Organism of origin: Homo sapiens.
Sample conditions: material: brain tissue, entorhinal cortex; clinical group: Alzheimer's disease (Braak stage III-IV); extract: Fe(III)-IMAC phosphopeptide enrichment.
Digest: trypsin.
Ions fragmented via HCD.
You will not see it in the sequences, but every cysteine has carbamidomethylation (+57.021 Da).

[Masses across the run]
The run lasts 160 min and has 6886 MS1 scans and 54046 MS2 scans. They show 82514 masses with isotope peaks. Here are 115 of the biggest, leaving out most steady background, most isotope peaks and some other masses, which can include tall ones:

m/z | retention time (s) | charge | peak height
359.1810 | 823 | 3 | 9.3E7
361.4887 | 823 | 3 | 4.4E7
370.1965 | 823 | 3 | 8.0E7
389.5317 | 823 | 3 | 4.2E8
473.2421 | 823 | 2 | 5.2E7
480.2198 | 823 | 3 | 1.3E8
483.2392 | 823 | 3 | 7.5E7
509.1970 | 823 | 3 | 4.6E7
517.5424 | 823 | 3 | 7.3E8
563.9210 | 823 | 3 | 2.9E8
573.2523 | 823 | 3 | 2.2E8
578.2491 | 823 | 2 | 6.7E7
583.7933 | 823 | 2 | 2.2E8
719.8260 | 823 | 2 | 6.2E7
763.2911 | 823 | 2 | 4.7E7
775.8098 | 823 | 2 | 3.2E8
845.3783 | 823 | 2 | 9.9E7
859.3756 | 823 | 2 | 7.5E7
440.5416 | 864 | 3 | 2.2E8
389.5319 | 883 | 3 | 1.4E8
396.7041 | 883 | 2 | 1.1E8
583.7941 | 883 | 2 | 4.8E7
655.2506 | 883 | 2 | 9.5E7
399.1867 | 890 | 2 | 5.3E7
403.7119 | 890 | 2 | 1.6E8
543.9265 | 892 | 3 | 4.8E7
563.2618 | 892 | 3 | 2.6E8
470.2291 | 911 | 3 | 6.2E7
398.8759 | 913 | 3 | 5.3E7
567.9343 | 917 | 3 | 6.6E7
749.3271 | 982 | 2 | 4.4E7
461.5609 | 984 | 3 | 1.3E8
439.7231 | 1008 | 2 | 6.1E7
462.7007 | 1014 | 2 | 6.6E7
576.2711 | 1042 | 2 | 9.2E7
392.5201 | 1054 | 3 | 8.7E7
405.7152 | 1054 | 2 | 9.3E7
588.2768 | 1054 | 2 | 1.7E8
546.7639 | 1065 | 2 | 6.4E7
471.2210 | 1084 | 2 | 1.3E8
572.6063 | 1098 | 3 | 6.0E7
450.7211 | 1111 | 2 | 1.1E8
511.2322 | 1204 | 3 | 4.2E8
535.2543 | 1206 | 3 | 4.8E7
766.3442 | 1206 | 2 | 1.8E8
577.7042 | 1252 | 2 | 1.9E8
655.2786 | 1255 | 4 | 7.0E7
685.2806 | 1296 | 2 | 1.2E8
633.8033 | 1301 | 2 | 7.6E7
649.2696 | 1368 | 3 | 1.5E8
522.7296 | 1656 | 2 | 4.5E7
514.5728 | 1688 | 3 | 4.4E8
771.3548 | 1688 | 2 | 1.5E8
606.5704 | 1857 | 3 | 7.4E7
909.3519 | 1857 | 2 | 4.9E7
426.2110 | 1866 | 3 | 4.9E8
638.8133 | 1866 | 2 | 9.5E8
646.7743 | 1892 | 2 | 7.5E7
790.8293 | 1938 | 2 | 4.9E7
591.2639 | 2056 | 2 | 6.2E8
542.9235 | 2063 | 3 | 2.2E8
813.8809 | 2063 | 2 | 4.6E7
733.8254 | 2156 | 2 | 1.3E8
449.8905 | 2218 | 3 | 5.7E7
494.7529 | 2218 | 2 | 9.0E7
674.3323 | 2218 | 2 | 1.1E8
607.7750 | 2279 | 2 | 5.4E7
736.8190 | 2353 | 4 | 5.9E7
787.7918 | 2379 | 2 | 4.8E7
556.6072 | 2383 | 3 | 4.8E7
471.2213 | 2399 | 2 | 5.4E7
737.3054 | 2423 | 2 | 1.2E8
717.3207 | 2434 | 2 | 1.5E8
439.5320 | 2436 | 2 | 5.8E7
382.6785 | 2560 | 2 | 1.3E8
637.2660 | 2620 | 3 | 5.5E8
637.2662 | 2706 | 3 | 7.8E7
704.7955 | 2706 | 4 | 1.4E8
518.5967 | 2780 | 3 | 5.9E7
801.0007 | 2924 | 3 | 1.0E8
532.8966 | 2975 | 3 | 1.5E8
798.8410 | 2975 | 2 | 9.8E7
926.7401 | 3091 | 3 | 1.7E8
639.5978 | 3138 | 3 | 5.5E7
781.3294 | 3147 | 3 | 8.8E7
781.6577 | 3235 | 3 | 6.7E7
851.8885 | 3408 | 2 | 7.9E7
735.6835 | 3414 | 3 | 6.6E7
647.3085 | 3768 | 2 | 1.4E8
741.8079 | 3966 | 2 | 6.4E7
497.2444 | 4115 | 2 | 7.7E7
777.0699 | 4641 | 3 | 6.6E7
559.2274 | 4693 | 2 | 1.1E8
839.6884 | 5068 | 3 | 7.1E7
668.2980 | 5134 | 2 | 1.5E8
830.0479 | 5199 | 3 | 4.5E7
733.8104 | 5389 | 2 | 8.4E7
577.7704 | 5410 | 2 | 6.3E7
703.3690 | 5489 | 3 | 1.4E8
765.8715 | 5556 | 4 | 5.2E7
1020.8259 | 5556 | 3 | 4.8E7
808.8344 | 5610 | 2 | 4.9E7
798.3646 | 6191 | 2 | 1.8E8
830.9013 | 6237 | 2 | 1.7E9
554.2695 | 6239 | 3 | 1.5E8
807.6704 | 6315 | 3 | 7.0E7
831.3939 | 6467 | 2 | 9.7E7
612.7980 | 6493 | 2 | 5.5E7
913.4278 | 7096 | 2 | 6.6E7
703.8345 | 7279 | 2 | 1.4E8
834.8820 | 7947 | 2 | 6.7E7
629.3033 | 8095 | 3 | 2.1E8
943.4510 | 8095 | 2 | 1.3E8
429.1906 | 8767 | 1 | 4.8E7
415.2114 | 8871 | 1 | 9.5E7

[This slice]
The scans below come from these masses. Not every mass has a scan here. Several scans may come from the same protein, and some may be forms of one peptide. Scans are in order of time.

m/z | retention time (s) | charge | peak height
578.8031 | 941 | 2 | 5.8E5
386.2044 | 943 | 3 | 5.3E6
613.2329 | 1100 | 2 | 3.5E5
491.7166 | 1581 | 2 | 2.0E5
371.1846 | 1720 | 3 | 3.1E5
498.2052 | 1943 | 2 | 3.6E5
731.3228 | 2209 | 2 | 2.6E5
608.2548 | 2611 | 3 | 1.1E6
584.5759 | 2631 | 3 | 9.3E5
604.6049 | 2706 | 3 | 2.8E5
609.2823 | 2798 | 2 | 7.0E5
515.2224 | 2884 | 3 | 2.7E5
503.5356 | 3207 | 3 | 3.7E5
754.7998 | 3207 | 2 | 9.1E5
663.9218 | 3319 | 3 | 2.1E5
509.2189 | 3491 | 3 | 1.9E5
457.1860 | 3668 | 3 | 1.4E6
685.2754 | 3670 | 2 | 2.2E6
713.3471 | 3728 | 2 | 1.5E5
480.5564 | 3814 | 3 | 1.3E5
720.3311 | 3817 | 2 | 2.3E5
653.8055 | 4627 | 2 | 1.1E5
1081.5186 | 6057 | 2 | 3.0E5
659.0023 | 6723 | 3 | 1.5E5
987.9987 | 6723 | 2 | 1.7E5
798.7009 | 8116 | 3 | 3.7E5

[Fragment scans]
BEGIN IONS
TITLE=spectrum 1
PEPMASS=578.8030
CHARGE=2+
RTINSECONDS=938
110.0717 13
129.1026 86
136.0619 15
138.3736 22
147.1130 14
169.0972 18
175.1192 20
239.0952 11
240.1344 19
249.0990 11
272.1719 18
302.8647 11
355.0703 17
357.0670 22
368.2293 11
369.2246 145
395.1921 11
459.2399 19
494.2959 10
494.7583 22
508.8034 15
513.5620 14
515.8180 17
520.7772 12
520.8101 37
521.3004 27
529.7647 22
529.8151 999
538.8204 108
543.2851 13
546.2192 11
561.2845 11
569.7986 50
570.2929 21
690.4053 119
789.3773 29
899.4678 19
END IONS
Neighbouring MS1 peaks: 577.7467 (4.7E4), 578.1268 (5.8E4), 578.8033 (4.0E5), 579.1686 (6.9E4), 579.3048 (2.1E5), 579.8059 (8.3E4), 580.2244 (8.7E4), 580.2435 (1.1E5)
What each peak is: [(175.1192, "y1"), (272.1719, "y2"), (369.2246, "y3"), (789.3773, "y6"), (395.1921, "y6²⁺"), (459.2399, "y7²⁺"), (494.7583, "y8²⁺"), (543.2851, "y9²⁺"), (169.0972, "b2"), (240.1344, "b3"), (368.2293, "b4"), (899.4678, "y7-H2O"), (494.2959, "y9-H3PO4²⁺"), (690.4053, "b7-H3PO4"), (529.8151, "precursor-H3PO4²⁺"), (569.7986, "precursor-H2O²⁺"), (570.2929, "precursor-NH3²⁺")]
Likeliest peptide: APAKPRS(ph)PPR [99%]
Source protein: Myelin-associated oligodendrocyte basic protein (MOBP, Q13875)

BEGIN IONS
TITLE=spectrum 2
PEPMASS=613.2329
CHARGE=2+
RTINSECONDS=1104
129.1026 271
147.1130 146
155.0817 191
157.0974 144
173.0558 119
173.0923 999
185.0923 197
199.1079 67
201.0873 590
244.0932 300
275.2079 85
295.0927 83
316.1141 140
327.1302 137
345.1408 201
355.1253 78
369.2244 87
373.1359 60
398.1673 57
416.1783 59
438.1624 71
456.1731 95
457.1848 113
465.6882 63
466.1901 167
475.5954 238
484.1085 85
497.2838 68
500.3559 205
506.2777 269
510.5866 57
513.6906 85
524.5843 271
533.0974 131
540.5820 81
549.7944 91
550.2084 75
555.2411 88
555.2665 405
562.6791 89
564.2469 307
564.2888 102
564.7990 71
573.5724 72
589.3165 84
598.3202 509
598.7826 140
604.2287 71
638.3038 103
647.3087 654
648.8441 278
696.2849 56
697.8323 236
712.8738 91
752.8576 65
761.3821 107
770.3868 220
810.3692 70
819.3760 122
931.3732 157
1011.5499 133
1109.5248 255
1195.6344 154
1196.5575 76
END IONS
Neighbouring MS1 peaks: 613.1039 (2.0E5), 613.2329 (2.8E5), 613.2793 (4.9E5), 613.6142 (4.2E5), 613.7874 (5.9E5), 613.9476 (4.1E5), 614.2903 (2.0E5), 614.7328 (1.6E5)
What each peak is: none made
Likeliest peptide: no confident match

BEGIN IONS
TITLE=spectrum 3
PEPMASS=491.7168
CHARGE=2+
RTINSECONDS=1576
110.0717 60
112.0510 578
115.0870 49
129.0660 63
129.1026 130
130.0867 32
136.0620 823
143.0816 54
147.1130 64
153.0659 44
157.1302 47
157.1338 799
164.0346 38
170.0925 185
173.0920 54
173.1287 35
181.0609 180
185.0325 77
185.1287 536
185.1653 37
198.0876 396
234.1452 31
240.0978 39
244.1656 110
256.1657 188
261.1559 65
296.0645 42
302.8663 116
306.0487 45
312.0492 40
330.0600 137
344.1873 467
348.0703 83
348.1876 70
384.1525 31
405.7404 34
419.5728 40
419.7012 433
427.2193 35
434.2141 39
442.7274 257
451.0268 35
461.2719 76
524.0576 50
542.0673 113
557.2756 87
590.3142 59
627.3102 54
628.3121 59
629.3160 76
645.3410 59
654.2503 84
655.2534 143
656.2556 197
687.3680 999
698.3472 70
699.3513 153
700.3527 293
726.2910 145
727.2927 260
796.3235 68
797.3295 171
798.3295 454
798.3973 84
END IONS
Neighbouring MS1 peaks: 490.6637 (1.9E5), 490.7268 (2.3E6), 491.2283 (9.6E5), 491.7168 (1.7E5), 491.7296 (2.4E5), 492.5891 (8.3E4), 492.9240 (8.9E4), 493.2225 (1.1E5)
What each peak is: [(147.1130, "y1"), (261.1559, "y3"), (348.1876, "y4"), (461.2719, "y5"), (590.3142, "y6"), (687.3680, "y7"), (344.1873, "y7²⁺"), (296.0645, "b2"), (129.1026, "y1-H2O"), (130.0867, "y1-NH3"), (798.3973, "y8-NH3"), (198.0876, "b2-H3PO4"), (442.7274, "precursor-H3PO4²⁺"), (427.2193, "internal PELS")]
Likeliest peptide: S(ph)QPELSGGK [99%]
Source protein: PEX5-related protein (PEX5L, Q8IYB4)

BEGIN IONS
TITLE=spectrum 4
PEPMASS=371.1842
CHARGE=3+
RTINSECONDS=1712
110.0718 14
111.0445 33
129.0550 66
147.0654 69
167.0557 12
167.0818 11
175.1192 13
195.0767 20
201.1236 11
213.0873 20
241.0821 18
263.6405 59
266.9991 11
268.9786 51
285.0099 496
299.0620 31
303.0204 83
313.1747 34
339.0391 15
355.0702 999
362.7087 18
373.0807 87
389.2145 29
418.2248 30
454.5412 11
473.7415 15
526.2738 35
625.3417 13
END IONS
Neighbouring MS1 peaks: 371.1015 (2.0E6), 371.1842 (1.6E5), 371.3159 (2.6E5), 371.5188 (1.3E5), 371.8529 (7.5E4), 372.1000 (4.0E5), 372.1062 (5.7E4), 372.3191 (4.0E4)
What each peak is: [(175.1192, "y1"), (389.2145, "y3"), (526.2738, "y4"), (263.6405, "y4²⁺"), (625.3417, "y5"), (313.1747, "y5²⁺"), (362.7087, "y6²⁺"), (418.2248, "y7-H2O²⁺"), (241.0821, "b2-H2O"), (110.0718, "immonium H")]
Likeliest peptide: EEEVVHVDR [90%]
Source protein: Syntaxin-1B (STX1B, P61266)

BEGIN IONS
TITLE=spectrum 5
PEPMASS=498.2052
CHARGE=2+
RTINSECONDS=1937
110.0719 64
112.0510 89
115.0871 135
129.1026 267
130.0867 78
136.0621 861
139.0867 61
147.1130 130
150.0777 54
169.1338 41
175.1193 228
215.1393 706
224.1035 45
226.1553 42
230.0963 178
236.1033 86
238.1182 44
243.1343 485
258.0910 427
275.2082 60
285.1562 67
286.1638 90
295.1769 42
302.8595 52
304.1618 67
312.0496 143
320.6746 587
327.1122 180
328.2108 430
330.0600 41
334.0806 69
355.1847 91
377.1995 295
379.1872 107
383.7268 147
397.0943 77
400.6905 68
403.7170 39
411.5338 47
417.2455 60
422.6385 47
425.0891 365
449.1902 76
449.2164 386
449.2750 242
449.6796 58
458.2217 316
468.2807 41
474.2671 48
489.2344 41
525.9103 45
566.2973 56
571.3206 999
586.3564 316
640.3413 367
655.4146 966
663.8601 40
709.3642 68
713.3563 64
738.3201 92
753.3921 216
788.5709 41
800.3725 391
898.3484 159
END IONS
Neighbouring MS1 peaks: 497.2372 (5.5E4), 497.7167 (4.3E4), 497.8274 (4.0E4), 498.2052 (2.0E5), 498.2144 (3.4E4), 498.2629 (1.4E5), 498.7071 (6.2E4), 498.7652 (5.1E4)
What each peak is: [(175.1193, "y1"), (304.1618, "y2"), (417.2455, "y3"), (474.2671, "y4"), (571.3206, "y5"), (286.1638, "y5²⁺"), (738.3201, "y6"), (898.3484, "y7"), (449.6796, "y7²⁺"), (258.0910, "b2"), (425.0891, "b3"), (640.3413, "y6-H3PO4"), (320.6746, "y6-H3PO4²⁺"), (800.3725, "y7-H3PO4"), (400.6905, "y7-H3PO4²⁺"), (327.1122, "b3-H3PO4"), (230.0963, "a2"), (397.0943, "a3"), (449.2164, "precursor-H3PO4²⁺")]
Likeliest peptide: PCS(ph)PGLER [99%]
Source protein: Inositol-trisphosphate 3-kinase A (ITPKA, P23677)

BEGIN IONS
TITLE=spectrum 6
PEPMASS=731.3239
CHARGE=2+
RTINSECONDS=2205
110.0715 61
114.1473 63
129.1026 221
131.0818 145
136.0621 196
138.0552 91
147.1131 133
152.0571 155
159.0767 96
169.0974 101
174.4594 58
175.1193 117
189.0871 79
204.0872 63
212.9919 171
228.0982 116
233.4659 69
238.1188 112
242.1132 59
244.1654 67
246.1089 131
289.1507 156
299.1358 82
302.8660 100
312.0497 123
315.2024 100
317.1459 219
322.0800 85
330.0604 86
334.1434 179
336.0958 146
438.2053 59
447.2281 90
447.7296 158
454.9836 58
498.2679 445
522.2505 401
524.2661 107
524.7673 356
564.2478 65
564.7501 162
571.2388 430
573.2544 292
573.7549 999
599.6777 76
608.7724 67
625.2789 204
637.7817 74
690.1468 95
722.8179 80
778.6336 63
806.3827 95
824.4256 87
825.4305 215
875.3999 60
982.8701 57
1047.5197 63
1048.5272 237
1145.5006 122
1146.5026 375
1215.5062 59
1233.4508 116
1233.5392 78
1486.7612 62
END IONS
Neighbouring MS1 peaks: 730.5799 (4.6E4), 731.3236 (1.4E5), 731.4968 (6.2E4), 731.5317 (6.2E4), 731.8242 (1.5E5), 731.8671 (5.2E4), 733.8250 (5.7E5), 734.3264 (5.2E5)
What each peak is: [(175.1193, "y1"), (498.2679, "y4"), (824.4256, "y7"), (1145.5006, "y10"), (573.2544, "y10²⁺"), (608.7724, "y11²⁺"), (189.0871, "b2"), (246.1089, "b3"), (317.1459, "b4"), (447.2281, "y8-H3PO4²⁺"), (1047.5197, "y10-H3PO4"), (524.2661, "y10-H3PO4²⁺"), (564.2478, "y10-H2O²⁺"), (228.0982, "b3-H2O"), (299.1358, "b4-H2O"), (289.1507, "a4"), (322.0800, "internal PGS(ph)")]
Likeliest peptide: TSGAPGS(ph)PQTPPER [99%]
Source protein: Protein HEXIM2 (HEXIM2, Q96MH2)

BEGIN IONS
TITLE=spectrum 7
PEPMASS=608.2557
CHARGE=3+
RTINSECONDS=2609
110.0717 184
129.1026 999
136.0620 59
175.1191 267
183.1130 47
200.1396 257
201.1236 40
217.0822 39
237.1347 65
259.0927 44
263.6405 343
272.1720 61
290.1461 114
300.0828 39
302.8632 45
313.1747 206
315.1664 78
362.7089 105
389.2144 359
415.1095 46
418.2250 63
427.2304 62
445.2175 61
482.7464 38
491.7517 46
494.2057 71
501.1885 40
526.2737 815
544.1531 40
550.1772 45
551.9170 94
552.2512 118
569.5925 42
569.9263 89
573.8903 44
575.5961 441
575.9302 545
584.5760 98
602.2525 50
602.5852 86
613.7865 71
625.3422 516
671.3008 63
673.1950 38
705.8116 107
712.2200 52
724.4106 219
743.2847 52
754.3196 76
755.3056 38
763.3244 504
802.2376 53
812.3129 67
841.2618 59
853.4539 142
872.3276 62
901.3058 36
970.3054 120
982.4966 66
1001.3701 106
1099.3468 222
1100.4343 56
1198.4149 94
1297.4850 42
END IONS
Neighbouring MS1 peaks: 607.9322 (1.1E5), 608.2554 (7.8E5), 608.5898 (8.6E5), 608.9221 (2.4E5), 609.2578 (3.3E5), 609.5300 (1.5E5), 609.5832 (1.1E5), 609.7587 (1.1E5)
Against scan 4, the neutral mass is about 711.21 Da heavier. Shared peaks include scan 4's y1, y3, y4, y4²⁺, y5, y5²⁺ and y6²⁺.
What each peak is: [(175.1191, "y1"), (290.1461, "y2"), (389.2144, "y3"), (526.2737, "y4"), (263.6405, "y4²⁺"), (625.3422, "y5"), (313.1747, "y5²⁺"), (724.4106, "y6"), (362.7089, "y6²⁺"), (853.4539, "y7"), (427.2304, "y7²⁺"), (982.4966, "y8"), (491.7517, "y8²⁺"), (613.7865, "y10²⁺"), (671.3008, "y11²⁺"), (812.3129, "y13²⁺"), (584.5760, "y14³⁺"), (200.1396, "b2"), (315.1664, "b3"), (712.2200, "b6"), (841.2618, "b7"), (970.3054, "b8"), (1099.3468, "b9"), (550.1772, "b9²⁺"), (1198.4149, "b10"), (1297.4850, "b11"), (418.2250, "y7-H2O²⁺"), (482.7464, "y8-H2O²⁺"), (705.8116, "y12-H3PO4²⁺"), (763.3244, "y13-H3PO4²⁺"), (183.1130, "b2-NH3"), (743.2847, "b7-H3PO4"), (872.3276, "b8-H3PO4"), (1001.3701, "b9-H3PO4"), (501.1885, "b9-H3PO4²⁺"), (1100.4343, "b10-H3PO4"), (575.5961, "precursor-H3PO4³⁺"), (602.2525, "precursor-H2O³⁺"), (602.5852, "precursor-NH3³⁺"), (237.1347, "internal VH"), (259.0927, "internal EE"), (110.0717, "immonium H"), (575.9302, "precursor-H3PO4³⁺ 13C")]
Likeliest peptide: AKDS(ph)DDEEEVVHVDR [99%]
Source protein: Syntaxin-1B (STX1B, P61266)

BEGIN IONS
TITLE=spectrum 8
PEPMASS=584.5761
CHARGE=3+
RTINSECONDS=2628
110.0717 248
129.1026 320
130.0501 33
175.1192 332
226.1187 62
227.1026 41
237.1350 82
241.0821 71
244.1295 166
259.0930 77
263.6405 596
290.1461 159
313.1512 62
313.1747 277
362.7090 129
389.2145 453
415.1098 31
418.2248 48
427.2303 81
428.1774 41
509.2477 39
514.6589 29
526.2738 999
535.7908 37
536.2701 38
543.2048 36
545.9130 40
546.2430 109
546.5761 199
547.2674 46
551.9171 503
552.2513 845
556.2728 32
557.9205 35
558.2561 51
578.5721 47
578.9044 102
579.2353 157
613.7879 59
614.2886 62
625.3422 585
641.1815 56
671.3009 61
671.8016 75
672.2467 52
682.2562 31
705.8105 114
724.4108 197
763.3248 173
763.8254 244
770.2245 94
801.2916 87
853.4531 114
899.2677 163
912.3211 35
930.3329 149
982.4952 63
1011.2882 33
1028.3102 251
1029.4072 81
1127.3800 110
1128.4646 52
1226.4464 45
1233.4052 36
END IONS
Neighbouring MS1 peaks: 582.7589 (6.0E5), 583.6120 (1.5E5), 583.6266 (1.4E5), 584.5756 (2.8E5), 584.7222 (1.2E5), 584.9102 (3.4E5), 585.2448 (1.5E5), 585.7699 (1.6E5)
Compared with scan 7, this peptide measures about 71.04 Da lighter. Shared peaks include that scan's y5²⁺, y6, y6²⁺, y7, y7²⁺, y8, y10²⁺ and y11²⁺. Moved by the same mass: scan 7's b3 to 244.1295 (b2 here), b6 to 641.1815 (b5 here), b7 to 770.2245 (b6 here), b8 to 899.2677 (b7 here), b9 to 1028.3102 (b8 here).
What each peak is: [(175.1192, "y1"), (290.1461, "y2"), (389.2145, "y3"), (526.2738, "y4"), (263.6405, "y4²⁺"), (625.3422, "y5"), (313.1747, "y5²⁺"), (724.4108, "y6"), (362.7090, "y6²⁺"), (853.4531, "y7"), (427.2303, "y7²⁺"), (982.4952, "y8"), (556.2728, "y9²⁺"), (613.7879, "y10²⁺"), (671.3009, "y11²⁺"), (244.1295, "b2"), (641.1815, "b5"), (770.2245, "b6"), (899.2677, "b7"), (1028.3102, "b8"), (514.6589, "b8²⁺"), (1127.3800, "b9"), (1226.4464, "b10"), (682.2562, "b11²⁺"), (509.2477, "y4-NH3"), (418.2248, "y7-H2O²⁺"), (547.2674, "y9-H2O²⁺"), (705.8105, "y12-H3PO4²⁺"), (763.3248, "y13-H3PO4²⁺"), (226.1187, "b2-H2O"), (227.1026, "b2-NH3"), (313.1512, "b3-H3PO4"), (428.1774, "b4-H3PO4"), (543.2048, "b5-H3PO4"), (672.2467, "b6-H3PO4"), (801.2916, "b7-H3PO4"), (930.3329, "b8-H3PO4"), (1011.2882, "b8-NH3"), (1029.4072, "b9-H3PO4"), (1128.4646, "b10-H3PO4"), (551.9171, "precursor-H3PO4³⁺"), (578.5721, "precursor-H2O³⁺"), (578.9044, "precursor-NH3³⁺"), (237.1350, "internal VH"), (241.0821, "internal EE-H2O"), (259.0930, "internal EE"), (110.0717, "immonium H"), (552.2513, "precursor-H3PO4³⁺ 13C"), (579.2353, "precursor-NH3³⁺ 13C"), (614.2886, "y10²⁺ 13C"), (671.8016, "y11²⁺ 13C"), (763.8254, "y13-H3PO4²⁺ 13C")]
Likeliest peptide: KDS(ph)DDEEEVVHVDR [99%]
Source protein: Syntaxin-1B (STX1B, P61266)

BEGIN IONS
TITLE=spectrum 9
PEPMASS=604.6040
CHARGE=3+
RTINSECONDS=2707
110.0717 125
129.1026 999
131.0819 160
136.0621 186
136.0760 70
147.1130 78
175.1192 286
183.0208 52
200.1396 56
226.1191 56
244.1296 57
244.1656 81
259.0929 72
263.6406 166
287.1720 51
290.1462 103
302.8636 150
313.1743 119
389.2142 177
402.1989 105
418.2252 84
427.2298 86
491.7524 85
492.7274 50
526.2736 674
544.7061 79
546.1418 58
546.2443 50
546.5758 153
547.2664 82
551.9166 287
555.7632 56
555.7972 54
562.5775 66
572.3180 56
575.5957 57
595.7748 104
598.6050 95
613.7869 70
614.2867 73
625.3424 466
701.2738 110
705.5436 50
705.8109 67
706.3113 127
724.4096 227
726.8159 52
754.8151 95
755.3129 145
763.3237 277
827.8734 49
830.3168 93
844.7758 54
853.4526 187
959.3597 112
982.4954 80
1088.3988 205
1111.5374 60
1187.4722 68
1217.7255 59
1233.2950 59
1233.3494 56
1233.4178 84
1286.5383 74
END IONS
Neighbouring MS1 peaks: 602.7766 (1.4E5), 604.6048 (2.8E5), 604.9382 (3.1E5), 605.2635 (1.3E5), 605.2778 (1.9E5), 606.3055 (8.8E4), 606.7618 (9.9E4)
Relative to scan 4, the neutral mass is about 700.26 Da heavier. Recurring here: that scan's y1, y3, y4, y4²⁺, y5 and y5²⁺.
What each peak is: [(175.1192, "y1"), (290.1462, "y2"), (389.2142, "y3"), (526.2736, "y4"), (263.6406, "y4²⁺"), (625.3424, "y5"), (313.1743, "y5²⁺"), (724.4096, "y6"), (853.4526, "y7"), (427.2298, "y7²⁺"), (982.4954, "y8"), (491.7524, "y8²⁺"), (1111.5374, "y9"), (613.7869, "y10²⁺"), (705.8109, "y12²⁺"), (763.3237, "y13²⁺"), (551.9166, "y14³⁺"), (575.5957, "y15³⁺"), (287.1720, "b3"), (402.1989, "b4"), (701.2738, "b7"), (830.3168, "b8"), (959.3597, "b9"), (1088.3988, "b10"), (544.7061, "b10²⁺"), (1187.4722, "b11"), (1286.5383, "b12"), (418.2252, "y7-H2O²⁺"), (547.2664, "y9-H2O²⁺"), (754.8151, "y13-NH3²⁺"), (131.0819, "a2"), (598.6050, "precursor-H2O³⁺"), (200.1396, "internal AK"), (244.1296, "internal KD"), (259.0929, "internal EE"), (110.0717, "immonium H"), (614.2867, "y10²⁺ 13C"), (755.3129, "y13-NH3²⁺ 13C")]
Likeliest peptide: SAKDS(-h2o)DDEEEVVHVDR [80%]; else SAKDSD(-h2o)DEEEVVHVDR [5%]
Source protein: Syntaxin-1B (STX1B, P61266)

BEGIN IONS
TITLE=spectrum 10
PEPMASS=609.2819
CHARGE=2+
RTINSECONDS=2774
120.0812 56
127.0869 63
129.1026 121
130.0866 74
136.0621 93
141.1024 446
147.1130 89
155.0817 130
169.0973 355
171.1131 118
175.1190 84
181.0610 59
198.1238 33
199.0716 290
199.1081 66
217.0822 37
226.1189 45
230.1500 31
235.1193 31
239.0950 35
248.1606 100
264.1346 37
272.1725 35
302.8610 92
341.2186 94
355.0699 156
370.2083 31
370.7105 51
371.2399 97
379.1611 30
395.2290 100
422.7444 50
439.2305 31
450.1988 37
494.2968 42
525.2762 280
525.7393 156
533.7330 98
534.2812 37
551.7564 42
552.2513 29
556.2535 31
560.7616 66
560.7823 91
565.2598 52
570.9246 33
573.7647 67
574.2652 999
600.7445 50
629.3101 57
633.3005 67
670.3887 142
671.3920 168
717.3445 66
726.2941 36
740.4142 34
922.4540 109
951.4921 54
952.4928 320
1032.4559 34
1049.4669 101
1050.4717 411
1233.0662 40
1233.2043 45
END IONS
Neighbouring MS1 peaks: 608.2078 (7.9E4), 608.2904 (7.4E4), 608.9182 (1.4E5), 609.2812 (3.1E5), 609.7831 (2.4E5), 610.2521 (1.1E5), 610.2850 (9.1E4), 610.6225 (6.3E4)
What each peak is: [(175.1190, "y1"), (371.2399, "y3"), (670.3887, "y6"), (1049.4669, "y9"), (573.7647, "y10²⁺"), (169.0973, "b2"), (370.2083, "y7-H3PO4²⁺"), (951.4921, "y9-H3PO4"), (450.1988, "b5-H3PO4"), (141.1024, "a2")]
Likeliest peptide: APPDS(ph)PTTPVR [99%]
Source protein: Tau-tubulin kinase 1 (TTBK1, Q5TCY1)

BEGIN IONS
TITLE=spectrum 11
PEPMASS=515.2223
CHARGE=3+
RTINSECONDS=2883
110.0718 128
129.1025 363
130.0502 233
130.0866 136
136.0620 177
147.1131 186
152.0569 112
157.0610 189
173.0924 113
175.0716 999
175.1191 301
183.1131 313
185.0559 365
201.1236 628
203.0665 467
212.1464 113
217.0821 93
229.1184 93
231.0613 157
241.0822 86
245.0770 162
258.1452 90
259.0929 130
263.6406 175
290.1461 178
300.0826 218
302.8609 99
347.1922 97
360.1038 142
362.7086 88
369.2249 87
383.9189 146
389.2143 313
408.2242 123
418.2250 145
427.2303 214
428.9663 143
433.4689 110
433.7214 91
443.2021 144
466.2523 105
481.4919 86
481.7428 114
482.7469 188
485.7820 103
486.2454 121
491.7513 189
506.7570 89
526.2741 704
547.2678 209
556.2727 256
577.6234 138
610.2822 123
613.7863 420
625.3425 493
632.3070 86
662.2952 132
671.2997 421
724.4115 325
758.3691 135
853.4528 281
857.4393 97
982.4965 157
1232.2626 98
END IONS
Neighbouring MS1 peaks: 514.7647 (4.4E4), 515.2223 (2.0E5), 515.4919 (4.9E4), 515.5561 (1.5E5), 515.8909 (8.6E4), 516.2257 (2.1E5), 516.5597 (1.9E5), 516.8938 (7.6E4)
Against scan 4, this peptide measures about 432.11 Da heavier. Recurring here: scan 4's y1, y3, y4, y4²⁺, y5 and y6²⁺.
What each peak is: [(175.1191, "y1"), (290.1461, "y2"), (389.2143, "y3"), (526.2741, "y4"), (263.6406, "y4²⁺"), (625.3425, "y5"), (724.4115, "y6"), (362.7086, "y6²⁺"), (853.4528, "y7"), (427.2303, "y7²⁺"), (982.4965, "y8"), (491.7513, "y8²⁺"), (556.2727, "y9²⁺"), (613.7863, "y10²⁺"), (671.2997, "y11²⁺"), (203.0665, "b2"), (418.2250, "y7-H2O²⁺"), (482.7469, "y8-H2O²⁺"), (547.2678, "y9-H2O²⁺"), (662.2952, "y11-H2O²⁺"), (185.0559, "b2-H2O"), (300.0826, "b3-H2O"), (175.0716, "a2"), (201.1236, "internal EV-CO"), (217.0821, "internal DE-CO"), (229.1184, "internal EV"), (231.0613, "internal DD"), (241.0822, "internal EE-H2O"), (245.0770, "internal DE"), (259.0929, "internal EE"), (360.1038, "internal DDE"), (110.0718, "immonium H")]
Likeliest peptide: DSDDEEEVVHVDR [99%]
Source protein: Syntaxin-1B (STX1B, P61266)

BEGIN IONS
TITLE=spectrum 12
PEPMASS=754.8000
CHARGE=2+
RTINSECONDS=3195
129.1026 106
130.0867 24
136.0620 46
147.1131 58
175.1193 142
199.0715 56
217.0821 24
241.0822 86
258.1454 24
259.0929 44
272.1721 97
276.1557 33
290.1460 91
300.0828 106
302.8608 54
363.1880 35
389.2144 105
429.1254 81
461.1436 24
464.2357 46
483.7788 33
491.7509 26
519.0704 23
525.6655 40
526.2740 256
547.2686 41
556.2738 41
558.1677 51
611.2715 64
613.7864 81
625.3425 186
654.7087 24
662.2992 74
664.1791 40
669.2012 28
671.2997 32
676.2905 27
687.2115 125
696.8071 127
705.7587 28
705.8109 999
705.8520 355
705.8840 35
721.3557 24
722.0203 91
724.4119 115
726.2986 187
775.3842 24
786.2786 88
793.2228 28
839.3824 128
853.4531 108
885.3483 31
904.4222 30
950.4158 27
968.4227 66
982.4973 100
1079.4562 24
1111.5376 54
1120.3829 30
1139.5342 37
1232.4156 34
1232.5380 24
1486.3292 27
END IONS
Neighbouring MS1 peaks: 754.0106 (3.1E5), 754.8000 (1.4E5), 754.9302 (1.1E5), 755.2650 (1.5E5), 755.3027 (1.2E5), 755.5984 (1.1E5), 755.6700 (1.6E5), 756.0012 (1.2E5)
Compared with scan 8, the neutral mass is about 243.12 Da lighter. Recurring here: scan 8's y4, y5, y6, y7, y8, y9²⁺, y10²⁺ and y11²⁺.
What each peak is: [(175.1193, "y1"), (290.1460, "y2"), (389.2144, "y3"), (526.2740, "y4"), (625.3425, "y5"), (724.4119, "y6"), (853.4531, "y7"), (982.4973, "y8"), (491.7509, "y8²⁺"), (1111.5376, "y9"), (556.2738, "y9²⁺"), (613.7864, "y10²⁺"), (671.2997, "y11²⁺"), (1120.3829, "b9"), (547.2686, "y9-H2O²⁺"), (662.2992, "y11-H2O²⁺"), (300.0828, "b3-H3PO4"), (429.1254, "b4-H3PO4"), (558.1677, "b5-H3PO4"), (687.2115, "b6-H3PO4"), (786.2786, "b7-H3PO4"), (885.3483, "b8-H3PO4"), (705.8109, "precursor-H3PO4²⁺"), (241.0822, "internal EE-H2O"), (259.0929, "internal EE")]
Likeliest peptide: S(ph)DDEEEVVHVDR [99%]
Source protein: Syntaxin-1B (STX1B, P61266)

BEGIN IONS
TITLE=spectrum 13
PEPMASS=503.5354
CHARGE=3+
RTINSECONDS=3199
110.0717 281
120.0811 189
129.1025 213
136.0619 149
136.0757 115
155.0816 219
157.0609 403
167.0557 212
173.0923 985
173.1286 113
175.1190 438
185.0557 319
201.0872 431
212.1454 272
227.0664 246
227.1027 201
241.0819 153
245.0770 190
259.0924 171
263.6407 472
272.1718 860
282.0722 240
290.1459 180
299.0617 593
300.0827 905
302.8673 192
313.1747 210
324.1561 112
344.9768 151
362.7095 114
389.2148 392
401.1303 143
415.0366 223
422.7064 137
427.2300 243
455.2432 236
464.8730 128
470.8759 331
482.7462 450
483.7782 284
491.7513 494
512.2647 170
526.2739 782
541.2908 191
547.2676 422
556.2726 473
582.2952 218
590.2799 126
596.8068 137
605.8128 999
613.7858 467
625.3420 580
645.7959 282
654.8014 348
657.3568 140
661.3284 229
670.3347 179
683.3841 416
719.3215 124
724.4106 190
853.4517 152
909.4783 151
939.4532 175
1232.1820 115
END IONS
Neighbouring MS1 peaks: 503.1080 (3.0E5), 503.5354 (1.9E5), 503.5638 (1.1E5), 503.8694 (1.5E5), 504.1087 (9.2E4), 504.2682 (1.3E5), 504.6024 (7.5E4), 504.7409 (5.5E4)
Same neutral mass as scan 12, in a different charge state and at about the same time. Recurring here: that scan's y3, y4, y5, y6, y7, y8²⁺, y9²⁺ and y10²⁺.
What each peak is: [(175.1190, "y1"), (290.1459, "y2"), (389.2148, "y3"), (526.2739, "y4"), (263.6407, "y4²⁺"), (625.3420, "y5"), (313.1747, "y5²⁺"), (724.4106, "y6"), (362.7095, "y6²⁺"), (853.4517, "y7"), (427.2300, "y7²⁺"), (491.7513, "y8²⁺"), (556.2726, "y9²⁺"), (613.7858, "y10²⁺"), (482.7462, "y8-H2O²⁺"), (547.2676, "y9-H2O²⁺"), (185.0557, "b2-H3PO4"), (300.0827, "b3-H3PO4"), (470.8759, "precursor-H3PO4³⁺"), (227.0664, "internal DE-H2O"), (241.0819, "internal EE-H2O"), (245.0770, "internal DE"), (259.0924, "internal EE"), (110.0717, "immonium H")]
Likeliest peptide: S(ph)DDEEEVVHVDR [99%]
Source protein: Syntaxin-1B (STX1B, P61266)

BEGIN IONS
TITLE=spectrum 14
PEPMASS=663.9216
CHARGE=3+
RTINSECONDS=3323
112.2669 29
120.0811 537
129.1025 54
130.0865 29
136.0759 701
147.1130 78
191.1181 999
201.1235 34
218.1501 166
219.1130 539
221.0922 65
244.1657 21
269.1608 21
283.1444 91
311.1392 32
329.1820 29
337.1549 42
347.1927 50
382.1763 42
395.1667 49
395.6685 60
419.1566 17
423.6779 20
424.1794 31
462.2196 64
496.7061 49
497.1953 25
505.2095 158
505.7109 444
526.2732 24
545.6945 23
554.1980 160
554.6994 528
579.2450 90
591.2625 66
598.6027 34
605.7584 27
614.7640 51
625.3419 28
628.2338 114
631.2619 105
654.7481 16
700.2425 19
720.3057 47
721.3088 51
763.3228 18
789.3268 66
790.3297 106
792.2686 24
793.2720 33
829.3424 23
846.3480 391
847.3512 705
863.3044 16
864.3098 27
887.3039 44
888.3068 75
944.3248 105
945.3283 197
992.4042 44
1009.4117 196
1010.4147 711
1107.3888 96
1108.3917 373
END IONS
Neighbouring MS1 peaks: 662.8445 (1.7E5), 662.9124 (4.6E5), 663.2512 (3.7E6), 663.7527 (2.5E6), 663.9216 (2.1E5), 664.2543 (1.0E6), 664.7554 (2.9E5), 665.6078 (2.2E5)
What each peak is: [(526.2732, "y4"), (625.3419, "y5"), (763.3228, "y13-H3PO4²⁺"), (269.1608, "b3-H3PO4"), (792.2686, "b13-H2O²⁺"), (631.2619, "precursor-H3PO4³⁺")]
Likeliest peptide: S(ph)AKDS(ph)DDEEEVVHVDR [60%]; else anything else [40%]
Source protein: Syntaxin-1B (STX1B, P61266), if the peptide is right

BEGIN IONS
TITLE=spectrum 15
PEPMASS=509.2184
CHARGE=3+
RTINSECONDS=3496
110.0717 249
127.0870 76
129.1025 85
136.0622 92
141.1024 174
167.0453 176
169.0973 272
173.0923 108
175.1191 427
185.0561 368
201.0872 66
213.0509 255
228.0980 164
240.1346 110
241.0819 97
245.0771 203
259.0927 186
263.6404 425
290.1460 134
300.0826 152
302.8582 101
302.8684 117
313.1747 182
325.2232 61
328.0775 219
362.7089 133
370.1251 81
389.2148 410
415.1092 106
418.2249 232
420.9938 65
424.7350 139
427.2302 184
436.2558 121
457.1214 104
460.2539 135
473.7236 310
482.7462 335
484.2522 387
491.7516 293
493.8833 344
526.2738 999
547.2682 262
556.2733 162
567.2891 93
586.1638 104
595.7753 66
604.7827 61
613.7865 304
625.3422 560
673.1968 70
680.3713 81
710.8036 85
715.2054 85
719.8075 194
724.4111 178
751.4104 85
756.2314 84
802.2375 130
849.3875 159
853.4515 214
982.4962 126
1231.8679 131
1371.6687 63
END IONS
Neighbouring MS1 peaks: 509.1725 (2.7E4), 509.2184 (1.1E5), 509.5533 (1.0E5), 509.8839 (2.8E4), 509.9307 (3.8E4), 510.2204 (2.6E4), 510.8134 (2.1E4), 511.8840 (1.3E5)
Relative to scan 11, this peptide measures about 18.01 Da lighter. Recurring here: that scan's y6, y6²⁺, y7, y7²⁺, y8, y8²⁺, y9²⁺ and y10²⁺. Moved by the same mass: that scan's b2 to 185.0561.
What each peak is: [(175.1191, "y1"), (290.1460, "y2"), (389.2148, "y3"), (526.2738, "y4"), (263.6404, "y4²⁺"), (625.3422, "y5"), (313.1747, "y5²⁺"), (724.4111, "y6"), (362.7089, "y6²⁺"), (853.4515, "y7"), (427.2302, "y7²⁺"), (982.4962, "y8"), (491.7516, "y8²⁺"), (556.2733, "y9²⁺"), (613.7865, "y10²⁺"), (185.0561, "b2"), (300.0826, "b3"), (415.1092, "b4"), (673.1968, "b6"), (802.2375, "b7"), (418.2249, "y7-H2O²⁺"), (482.7462, "y8-H2O²⁺"), (547.2682, "y9-H2O²⁺"), (604.7827, "y10-H2O²⁺"), (167.0453, "b2-H2O"), (241.0819, "internal EE-H2O"), (245.0771, "internal DE"), (259.0927, "internal EE"), (110.0717, "immonium H")]
Likeliest peptide: DS(-h2o)DDEEEVVHVDR [80%]; else D(-h2o)SDDEEEVVHVDR [5%]; else anything else [15%]
Source protein: Syntaxin-1B (STX1B, P61266)

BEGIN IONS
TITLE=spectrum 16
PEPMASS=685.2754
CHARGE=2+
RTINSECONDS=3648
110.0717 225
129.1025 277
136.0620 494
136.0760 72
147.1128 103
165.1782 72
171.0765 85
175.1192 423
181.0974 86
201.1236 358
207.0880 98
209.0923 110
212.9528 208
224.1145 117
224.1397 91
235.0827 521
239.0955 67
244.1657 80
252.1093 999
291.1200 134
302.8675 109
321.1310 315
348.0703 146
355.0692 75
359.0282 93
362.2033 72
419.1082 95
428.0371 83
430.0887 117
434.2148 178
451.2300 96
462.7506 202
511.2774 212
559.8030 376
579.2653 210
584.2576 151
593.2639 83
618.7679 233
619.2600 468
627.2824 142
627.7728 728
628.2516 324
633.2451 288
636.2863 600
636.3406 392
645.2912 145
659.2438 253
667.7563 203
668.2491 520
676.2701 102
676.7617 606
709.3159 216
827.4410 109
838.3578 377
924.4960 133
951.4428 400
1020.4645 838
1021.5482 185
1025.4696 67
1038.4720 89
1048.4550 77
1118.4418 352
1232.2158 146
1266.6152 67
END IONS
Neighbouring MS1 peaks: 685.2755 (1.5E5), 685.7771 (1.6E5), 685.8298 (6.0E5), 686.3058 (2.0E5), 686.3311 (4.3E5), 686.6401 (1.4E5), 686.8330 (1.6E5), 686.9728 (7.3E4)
What each peak is: [(175.1192, "y1"), (451.2300, "y3"), (709.3159, "y5"), (838.3578, "y6"), (951.4428, "y7"), (1118.4418, "y8"), (628.2516, "y9²⁺"), (252.1093, "b2"), (419.1082, "b3"), (1020.4645, "y8-H3PO4"), (579.2653, "y9-H3PO4²⁺"), (235.0827, "b2-NH3"), (321.1310, "b3-H3PO4"), (434.2148, "b4-H3PO4"), (224.1145, "a2"), (636.2863, "precursor-H3PO4²⁺"), (676.2701, "precursor-H2O²⁺"), (676.7617, "precursor-NH3²⁺"), (110.0717, "immonium H")]
Likeliest peptide: NHS(ph)LEEEFER [99%]
Source protein: PEX5-related protein (PEX5L, Q8IYB4)

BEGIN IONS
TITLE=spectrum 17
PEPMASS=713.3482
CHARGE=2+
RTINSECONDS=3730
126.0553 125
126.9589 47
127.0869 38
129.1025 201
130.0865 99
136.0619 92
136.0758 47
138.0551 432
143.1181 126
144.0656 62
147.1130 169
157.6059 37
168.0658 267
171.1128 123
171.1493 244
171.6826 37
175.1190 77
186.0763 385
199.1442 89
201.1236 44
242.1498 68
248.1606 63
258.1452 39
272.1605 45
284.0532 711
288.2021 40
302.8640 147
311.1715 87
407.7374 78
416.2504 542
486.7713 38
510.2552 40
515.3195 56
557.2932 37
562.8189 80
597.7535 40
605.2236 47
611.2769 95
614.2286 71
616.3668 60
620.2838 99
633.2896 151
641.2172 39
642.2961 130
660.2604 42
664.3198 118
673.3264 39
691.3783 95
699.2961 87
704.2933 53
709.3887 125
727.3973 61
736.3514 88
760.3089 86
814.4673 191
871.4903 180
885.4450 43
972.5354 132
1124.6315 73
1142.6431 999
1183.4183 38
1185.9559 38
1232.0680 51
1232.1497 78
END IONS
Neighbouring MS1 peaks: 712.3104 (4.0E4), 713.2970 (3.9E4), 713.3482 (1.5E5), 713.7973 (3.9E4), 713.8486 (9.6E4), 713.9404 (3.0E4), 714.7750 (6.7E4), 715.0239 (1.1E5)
What each peak is: none made
Likeliest peptide: unassigned

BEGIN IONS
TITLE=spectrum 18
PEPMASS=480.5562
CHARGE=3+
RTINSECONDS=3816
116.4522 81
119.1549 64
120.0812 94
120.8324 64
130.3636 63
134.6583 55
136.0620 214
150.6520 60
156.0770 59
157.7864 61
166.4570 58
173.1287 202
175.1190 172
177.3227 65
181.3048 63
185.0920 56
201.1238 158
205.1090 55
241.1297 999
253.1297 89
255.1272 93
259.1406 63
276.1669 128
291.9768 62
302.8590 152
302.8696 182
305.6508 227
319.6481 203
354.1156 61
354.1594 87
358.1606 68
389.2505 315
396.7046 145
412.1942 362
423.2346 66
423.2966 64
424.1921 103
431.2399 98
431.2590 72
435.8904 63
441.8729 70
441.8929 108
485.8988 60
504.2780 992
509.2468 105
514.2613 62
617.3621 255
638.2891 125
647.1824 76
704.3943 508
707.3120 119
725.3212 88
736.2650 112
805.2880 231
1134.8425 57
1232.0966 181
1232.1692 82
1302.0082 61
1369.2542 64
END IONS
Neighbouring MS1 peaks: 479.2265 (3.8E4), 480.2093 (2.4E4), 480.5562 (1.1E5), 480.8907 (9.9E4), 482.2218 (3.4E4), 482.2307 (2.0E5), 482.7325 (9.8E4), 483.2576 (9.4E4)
What each peak is: [(175.1190, "y1"), (276.1669, "y2"), (389.2505, "y3"), (504.2780, "y4"), (617.3621, "y5"), (704.3943, "y6"), (736.2650, "b6"), (259.1406, "y2-NH3"), (412.1942, "b4-H3PO4"), (509.2468, "b5-H3PO4"), (255.1272, "b5-H3PO4²⁺"), (638.2891, "b6-H3PO4"), (319.6481, "b6-H3PO4²⁺"), (725.3212, "b7-H3PO4"), (805.2880, "b7-H2O"), (173.1287, "internal SL-CO"), (201.1238, "internal SL")]
Likeliest peptide: DRAS(ph)PESLDLTR [99%]
Source protein: Prospero homeobox protein 1 (PROX1, Q92786)

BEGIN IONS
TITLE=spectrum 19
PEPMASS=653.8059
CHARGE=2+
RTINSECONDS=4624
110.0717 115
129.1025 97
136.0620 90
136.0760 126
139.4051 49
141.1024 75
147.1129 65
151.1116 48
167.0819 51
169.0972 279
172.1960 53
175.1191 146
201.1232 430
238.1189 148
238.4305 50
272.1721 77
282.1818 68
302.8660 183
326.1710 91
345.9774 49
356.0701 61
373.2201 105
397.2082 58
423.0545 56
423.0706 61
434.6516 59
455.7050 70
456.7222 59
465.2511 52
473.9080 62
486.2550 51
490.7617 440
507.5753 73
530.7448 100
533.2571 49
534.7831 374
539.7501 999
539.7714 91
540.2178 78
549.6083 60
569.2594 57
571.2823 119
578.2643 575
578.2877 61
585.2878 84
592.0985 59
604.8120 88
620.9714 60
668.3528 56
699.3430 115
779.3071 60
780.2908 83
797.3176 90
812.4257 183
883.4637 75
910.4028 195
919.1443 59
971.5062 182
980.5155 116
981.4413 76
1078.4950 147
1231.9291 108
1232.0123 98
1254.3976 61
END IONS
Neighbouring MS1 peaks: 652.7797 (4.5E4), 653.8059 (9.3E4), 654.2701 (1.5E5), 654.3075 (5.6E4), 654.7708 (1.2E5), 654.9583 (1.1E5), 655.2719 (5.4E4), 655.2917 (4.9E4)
What each peak is: [(175.1191, "y1"), (373.2201, "y3"), (540.2178, "y4"), (797.3176, "y6"), (910.4028, "y7"), (455.7050, "y7²⁺"), (981.4413, "y8"), (1078.4950, "y9"), (539.7501, "y9²⁺"), (326.1710, "b3"), (397.2082, "b4"), (571.2823, "y5-H3PO4"), (699.3430, "y6-H3PO4"), (779.3071, "y6-H2O"), (780.2908, "y6-NH3"), (812.4257, "y7-H3PO4"), (883.4637, "y8-H3PO4"), (980.5155, "y9-H3PO4"), (490.7617, "y9-H3PO4²⁺"), (530.7448, "y9-H2O²⁺"), (201.1232, "a2"), (604.8120, "precursor-H3PO4²⁺"), (141.1024, "internal PA-CO"), (169.0972, "internal PA"), (282.1818, "internal LPA")]
Likeliest peptide: DLPAIQES(ph)PTR [98%]
Source protein: Regulator of G-protein signaling 3 (RGS3, P49796)

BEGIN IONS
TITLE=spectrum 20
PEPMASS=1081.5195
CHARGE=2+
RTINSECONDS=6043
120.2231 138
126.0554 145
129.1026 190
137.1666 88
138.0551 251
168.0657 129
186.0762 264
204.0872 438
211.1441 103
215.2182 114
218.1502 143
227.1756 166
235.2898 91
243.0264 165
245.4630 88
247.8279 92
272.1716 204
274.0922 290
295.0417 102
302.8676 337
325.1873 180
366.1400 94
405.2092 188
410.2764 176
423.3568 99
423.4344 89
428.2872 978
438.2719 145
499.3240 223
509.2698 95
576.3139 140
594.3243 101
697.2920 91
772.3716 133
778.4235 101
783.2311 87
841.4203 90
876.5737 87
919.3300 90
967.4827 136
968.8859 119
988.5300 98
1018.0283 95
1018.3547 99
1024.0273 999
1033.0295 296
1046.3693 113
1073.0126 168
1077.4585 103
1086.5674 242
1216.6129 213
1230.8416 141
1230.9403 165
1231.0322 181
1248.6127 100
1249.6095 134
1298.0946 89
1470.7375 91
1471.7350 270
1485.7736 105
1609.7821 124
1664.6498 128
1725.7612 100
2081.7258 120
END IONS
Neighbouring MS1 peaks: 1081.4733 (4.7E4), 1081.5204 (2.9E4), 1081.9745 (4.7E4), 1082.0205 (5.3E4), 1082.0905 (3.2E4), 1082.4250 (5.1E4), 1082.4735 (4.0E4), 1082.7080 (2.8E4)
What each peak is: [(272.1716, "y2"), (778.4235, "y8"), (1086.5674, "y12"), (1470.7375, "y16"), (211.1441, "b2"), (325.1873, "b3"), (438.2719, "b4"), (594.3243, "b6-H3PO4"), (410.2764, "a4"), (1073.0126, "precursor-NH3²⁺")]
Likeliest peptide: LPNLSS(ph)PSAEGPPGPPSGPAPR [70%]; else LPNLS(ph)SPSAEGPPGPPSGPAPR [15%]
Source protein: Target of Myb1 membrane trafficking protein (TOM1, O60784)

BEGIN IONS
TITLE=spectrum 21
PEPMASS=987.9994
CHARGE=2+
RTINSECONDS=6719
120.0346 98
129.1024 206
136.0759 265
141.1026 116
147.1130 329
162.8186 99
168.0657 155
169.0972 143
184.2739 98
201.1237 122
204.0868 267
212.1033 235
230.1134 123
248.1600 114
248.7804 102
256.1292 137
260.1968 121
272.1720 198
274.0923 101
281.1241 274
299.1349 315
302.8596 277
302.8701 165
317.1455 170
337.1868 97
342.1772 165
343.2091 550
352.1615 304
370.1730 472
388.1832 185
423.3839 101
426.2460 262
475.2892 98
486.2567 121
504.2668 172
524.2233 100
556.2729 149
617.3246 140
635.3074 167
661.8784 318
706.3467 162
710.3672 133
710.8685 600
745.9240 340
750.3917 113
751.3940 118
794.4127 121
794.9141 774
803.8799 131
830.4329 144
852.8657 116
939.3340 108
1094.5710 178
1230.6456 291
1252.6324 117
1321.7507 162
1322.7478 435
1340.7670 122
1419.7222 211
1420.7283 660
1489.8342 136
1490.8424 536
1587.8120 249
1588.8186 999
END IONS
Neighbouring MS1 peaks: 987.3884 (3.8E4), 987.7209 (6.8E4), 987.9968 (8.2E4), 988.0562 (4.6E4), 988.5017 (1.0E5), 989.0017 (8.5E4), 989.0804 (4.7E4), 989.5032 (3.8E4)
What each peak is: [(343.2091, "y3"), (524.2233, "y4"), (750.3917, "y6"), (1419.7222, "y13"), (710.3672, "y13²⁺"), (1587.8120, "y15"), (794.4127, "y15²⁺"), (230.1134, "b3"), (317.1455, "b4"), (388.1832, "b5"), (556.2729, "b7"), (426.2460, "y4-H3PO4"), (1321.7507, "y13-H3PO4"), (1489.8342, "y15-H3PO4"), (212.1033, "b3-H2O"), (299.1349, "b4-H2O"), (370.1730, "b5-H2O"), (706.3467, "b9-H2O"), (256.1292, "internal SAP"), (337.1868, "internal APAP")]
Likeliest peptide: ASASAPAPASATEILLT(ph)PAR [90%]
Source protein: Integral membrane protein 2C (ITM2C, Q9NQX7)

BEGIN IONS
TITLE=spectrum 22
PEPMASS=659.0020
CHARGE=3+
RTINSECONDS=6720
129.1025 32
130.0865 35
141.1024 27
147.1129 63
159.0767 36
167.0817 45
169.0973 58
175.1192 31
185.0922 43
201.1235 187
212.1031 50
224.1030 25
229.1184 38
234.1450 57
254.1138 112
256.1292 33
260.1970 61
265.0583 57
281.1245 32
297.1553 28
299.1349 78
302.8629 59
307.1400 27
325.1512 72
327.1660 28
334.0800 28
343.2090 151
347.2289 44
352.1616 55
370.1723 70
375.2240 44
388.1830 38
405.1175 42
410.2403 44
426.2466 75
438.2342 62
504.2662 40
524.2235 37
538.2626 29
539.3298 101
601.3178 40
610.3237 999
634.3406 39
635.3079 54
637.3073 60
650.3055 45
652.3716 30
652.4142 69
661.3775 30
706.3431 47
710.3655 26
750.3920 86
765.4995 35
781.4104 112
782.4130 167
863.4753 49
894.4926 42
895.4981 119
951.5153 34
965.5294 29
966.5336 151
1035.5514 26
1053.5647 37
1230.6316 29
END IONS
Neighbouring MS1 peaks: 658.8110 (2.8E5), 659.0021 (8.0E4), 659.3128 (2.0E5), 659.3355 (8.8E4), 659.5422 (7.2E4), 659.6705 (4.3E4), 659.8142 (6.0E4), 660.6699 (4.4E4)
Same neutral mass as scan 21, at another charge and at about the same time. Shared peaks include scan 21's b5, y3, y4, y6 and y13²⁺.
What each peak is: [(175.1192, "y1"), (343.2090, "y3"), (524.2235, "y4"), (637.3073, "y5"), (750.3920, "y6"), (863.4753, "y7"), (710.3655, "y13²⁺"), (159.0767, "b2"), (388.1830, "b5"), (426.2466, "y4-H3PO4"), (539.3298, "y5-H3PO4"), (652.4142, "y6-H3PO4"), (765.4995, "y7-H3PO4"), (661.3775, "y13-H3PO4²⁺"), (212.1031, "b3-H2O"), (299.1349, "b4-H2O"), (370.1723, "b5-H2O"), (538.2626, "b7-H2O"), (256.1292, "internal SAP"), (327.1660, "internal ASAP")]
Likeliest peptide: ASASAPAPASATEILLT(ph)PAR [90%]
Source protein: Integral membrane protein 2C (ITM2C, Q9NQX7)

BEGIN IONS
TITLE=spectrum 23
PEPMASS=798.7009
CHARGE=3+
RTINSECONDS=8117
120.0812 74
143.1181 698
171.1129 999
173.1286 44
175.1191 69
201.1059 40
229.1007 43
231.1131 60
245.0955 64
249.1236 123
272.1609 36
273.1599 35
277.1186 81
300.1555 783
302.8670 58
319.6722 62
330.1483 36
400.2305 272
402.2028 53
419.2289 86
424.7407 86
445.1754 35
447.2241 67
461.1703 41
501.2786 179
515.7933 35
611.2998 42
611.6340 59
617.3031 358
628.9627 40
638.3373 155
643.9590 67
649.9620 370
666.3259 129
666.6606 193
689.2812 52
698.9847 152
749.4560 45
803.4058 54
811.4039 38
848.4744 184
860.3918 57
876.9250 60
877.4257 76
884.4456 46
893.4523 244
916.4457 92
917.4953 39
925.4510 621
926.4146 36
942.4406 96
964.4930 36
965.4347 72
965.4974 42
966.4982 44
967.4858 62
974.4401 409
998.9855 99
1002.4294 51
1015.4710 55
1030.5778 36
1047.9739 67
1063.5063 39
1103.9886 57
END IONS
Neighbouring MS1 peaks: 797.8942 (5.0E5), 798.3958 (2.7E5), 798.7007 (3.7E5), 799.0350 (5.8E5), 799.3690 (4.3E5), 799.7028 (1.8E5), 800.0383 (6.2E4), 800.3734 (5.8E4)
What each peak is: [(175.1191, "y1"), (400.2305, "y3"), (501.2786, "y4"), (638.3373, "y5"), (319.6722, "y5²⁺"), (848.4744, "y7"), (424.7407, "y7²⁺"), (1015.4710, "y8"), (860.3918, "y14²⁺"), (974.4401, "y16²⁺"), (1047.9739, "y17²⁺"), (698.9847, "y17³⁺"), (171.1129, "b2"), (300.1555, "b3"), (447.2241, "b4"), (917.4953, "y8-H3PO4"), (1030.5778, "y9-H3PO4"), (515.7933, "y9-H3PO4²⁺"), (811.4039, "y14-H3PO4²⁺"), (876.9250, "y15-H3PO4²⁺"), (925.4510, "y16-H3PO4²⁺"), (942.4406, "y16-CH4SO²⁺"), (965.4347, "y16-H2O²⁺"), (998.9855, "y17-H3PO4²⁺"), (1063.5063, "y18-H3PO4²⁺"), (1103.9886, "y18-NH3²⁺"), (143.1181, "a2"), (272.1609, "a3"), (419.2289, "a4"), (201.1059, "internal PM-CO"), (229.1007, "internal PM"), (249.1236, "internal EF-CO"), (277.1186, "internal EF"), (330.1483, "internal PMT"), (445.1754, "internal PMTD"), (120.0812, "immonium F"), (877.4257, "y15-H3PO4²⁺ 13C")]
Likeliest peptide: GLEFPMTDLDM(ox)LS(ph)PIHTPQR [95%]
Source protein: Target of Myb1 membrane trafficking protein (TOM1, O60784)

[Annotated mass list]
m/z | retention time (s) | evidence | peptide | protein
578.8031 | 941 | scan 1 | APAKPRS(ph)PPR | MOBP
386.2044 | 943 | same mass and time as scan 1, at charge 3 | APAKPRS(ph)PPR | MOBP
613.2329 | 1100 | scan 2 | unknown | -
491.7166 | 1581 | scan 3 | S(ph)QPELSGGK | PEX5L
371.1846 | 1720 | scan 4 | EEEVVHVDR | STX1B
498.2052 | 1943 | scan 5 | PCS(ph)PGLER | ITPKA
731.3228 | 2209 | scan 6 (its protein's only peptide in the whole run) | TSGAPGS(ph)PQTPPER | HEXIM2 (rests on one peptide)
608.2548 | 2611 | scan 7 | AKDS(ph)DDEEEVVHVDR | STX1B
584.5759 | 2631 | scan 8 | KDS(ph)DDEEEVVHVDR | STX1B
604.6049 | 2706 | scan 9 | SAKDS(-h2o)DDEEEVVHVDR (site uncertain) | STX1B
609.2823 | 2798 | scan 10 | APPDS(ph)PTTPVR | TTBK1
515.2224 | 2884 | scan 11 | DSDDEEEVVHVDR | STX1B
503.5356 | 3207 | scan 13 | S(ph)DDEEEVVHVDR | STX1B
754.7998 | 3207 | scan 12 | S(ph)DDEEEVVHVDR | STX1B
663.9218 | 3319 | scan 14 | S(ph)AKDS(ph)DDEEEVVHVDR (uncertain) | STX1B, if the peptide is right
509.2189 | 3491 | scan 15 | DS(-h2o)DDEEEVVHVDR (site uncertain) | STX1B
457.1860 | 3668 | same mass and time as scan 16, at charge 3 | NHS(ph)LEEEFER | PEX5L
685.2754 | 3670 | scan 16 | NHS(ph)LEEEFER | PEX5L
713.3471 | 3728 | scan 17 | unknown | -
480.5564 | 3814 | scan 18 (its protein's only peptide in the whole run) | DRAS(ph)PESLDLTR | PROX1 (rests on one peptide)
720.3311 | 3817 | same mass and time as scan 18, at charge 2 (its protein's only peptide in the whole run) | DRAS(ph)PESLDLTR | PROX1 (rests on one peptide)
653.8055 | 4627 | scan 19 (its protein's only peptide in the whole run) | DLPAIQES(ph)PTR | RGS3 (rests on one peptide)
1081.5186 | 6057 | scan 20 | LPNLSS(ph)PSAEGPPGPPSGPAPR (site uncertain) | TOM1
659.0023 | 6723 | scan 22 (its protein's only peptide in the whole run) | ASASAPAPASATEILLT(ph)PAR | ITM2C (rests on one peptide)
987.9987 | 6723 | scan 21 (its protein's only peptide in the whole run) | ASASAPAPASATEILLT(ph)PAR | ITM2C (rests on one peptide)
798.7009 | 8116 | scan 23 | GLEFPMTDLDM(ox)LS(ph)PIHTPQR | TOM1

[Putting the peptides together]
- Scans 3 and 16: 2 peptides of PEX5-related protein (PEX5L, Q8IYB4). These scans cover residues 216-224 and 259-268 of its 626 residues.
- Scans 4, 7, 8, 9, 11, 12, 13 and 15: 6 peptides of Syntaxin-1B (STX1B, P61266). These scans cover residues 10-25 of its 288 residues. Scan 14 may belong here too.
- Scans 20 and 23: 2 peptides of Target of Myb1 membrane trafficking protein (TOM1, O60784). These scans cover residues 148-167 and 457-478 of its 492 residues.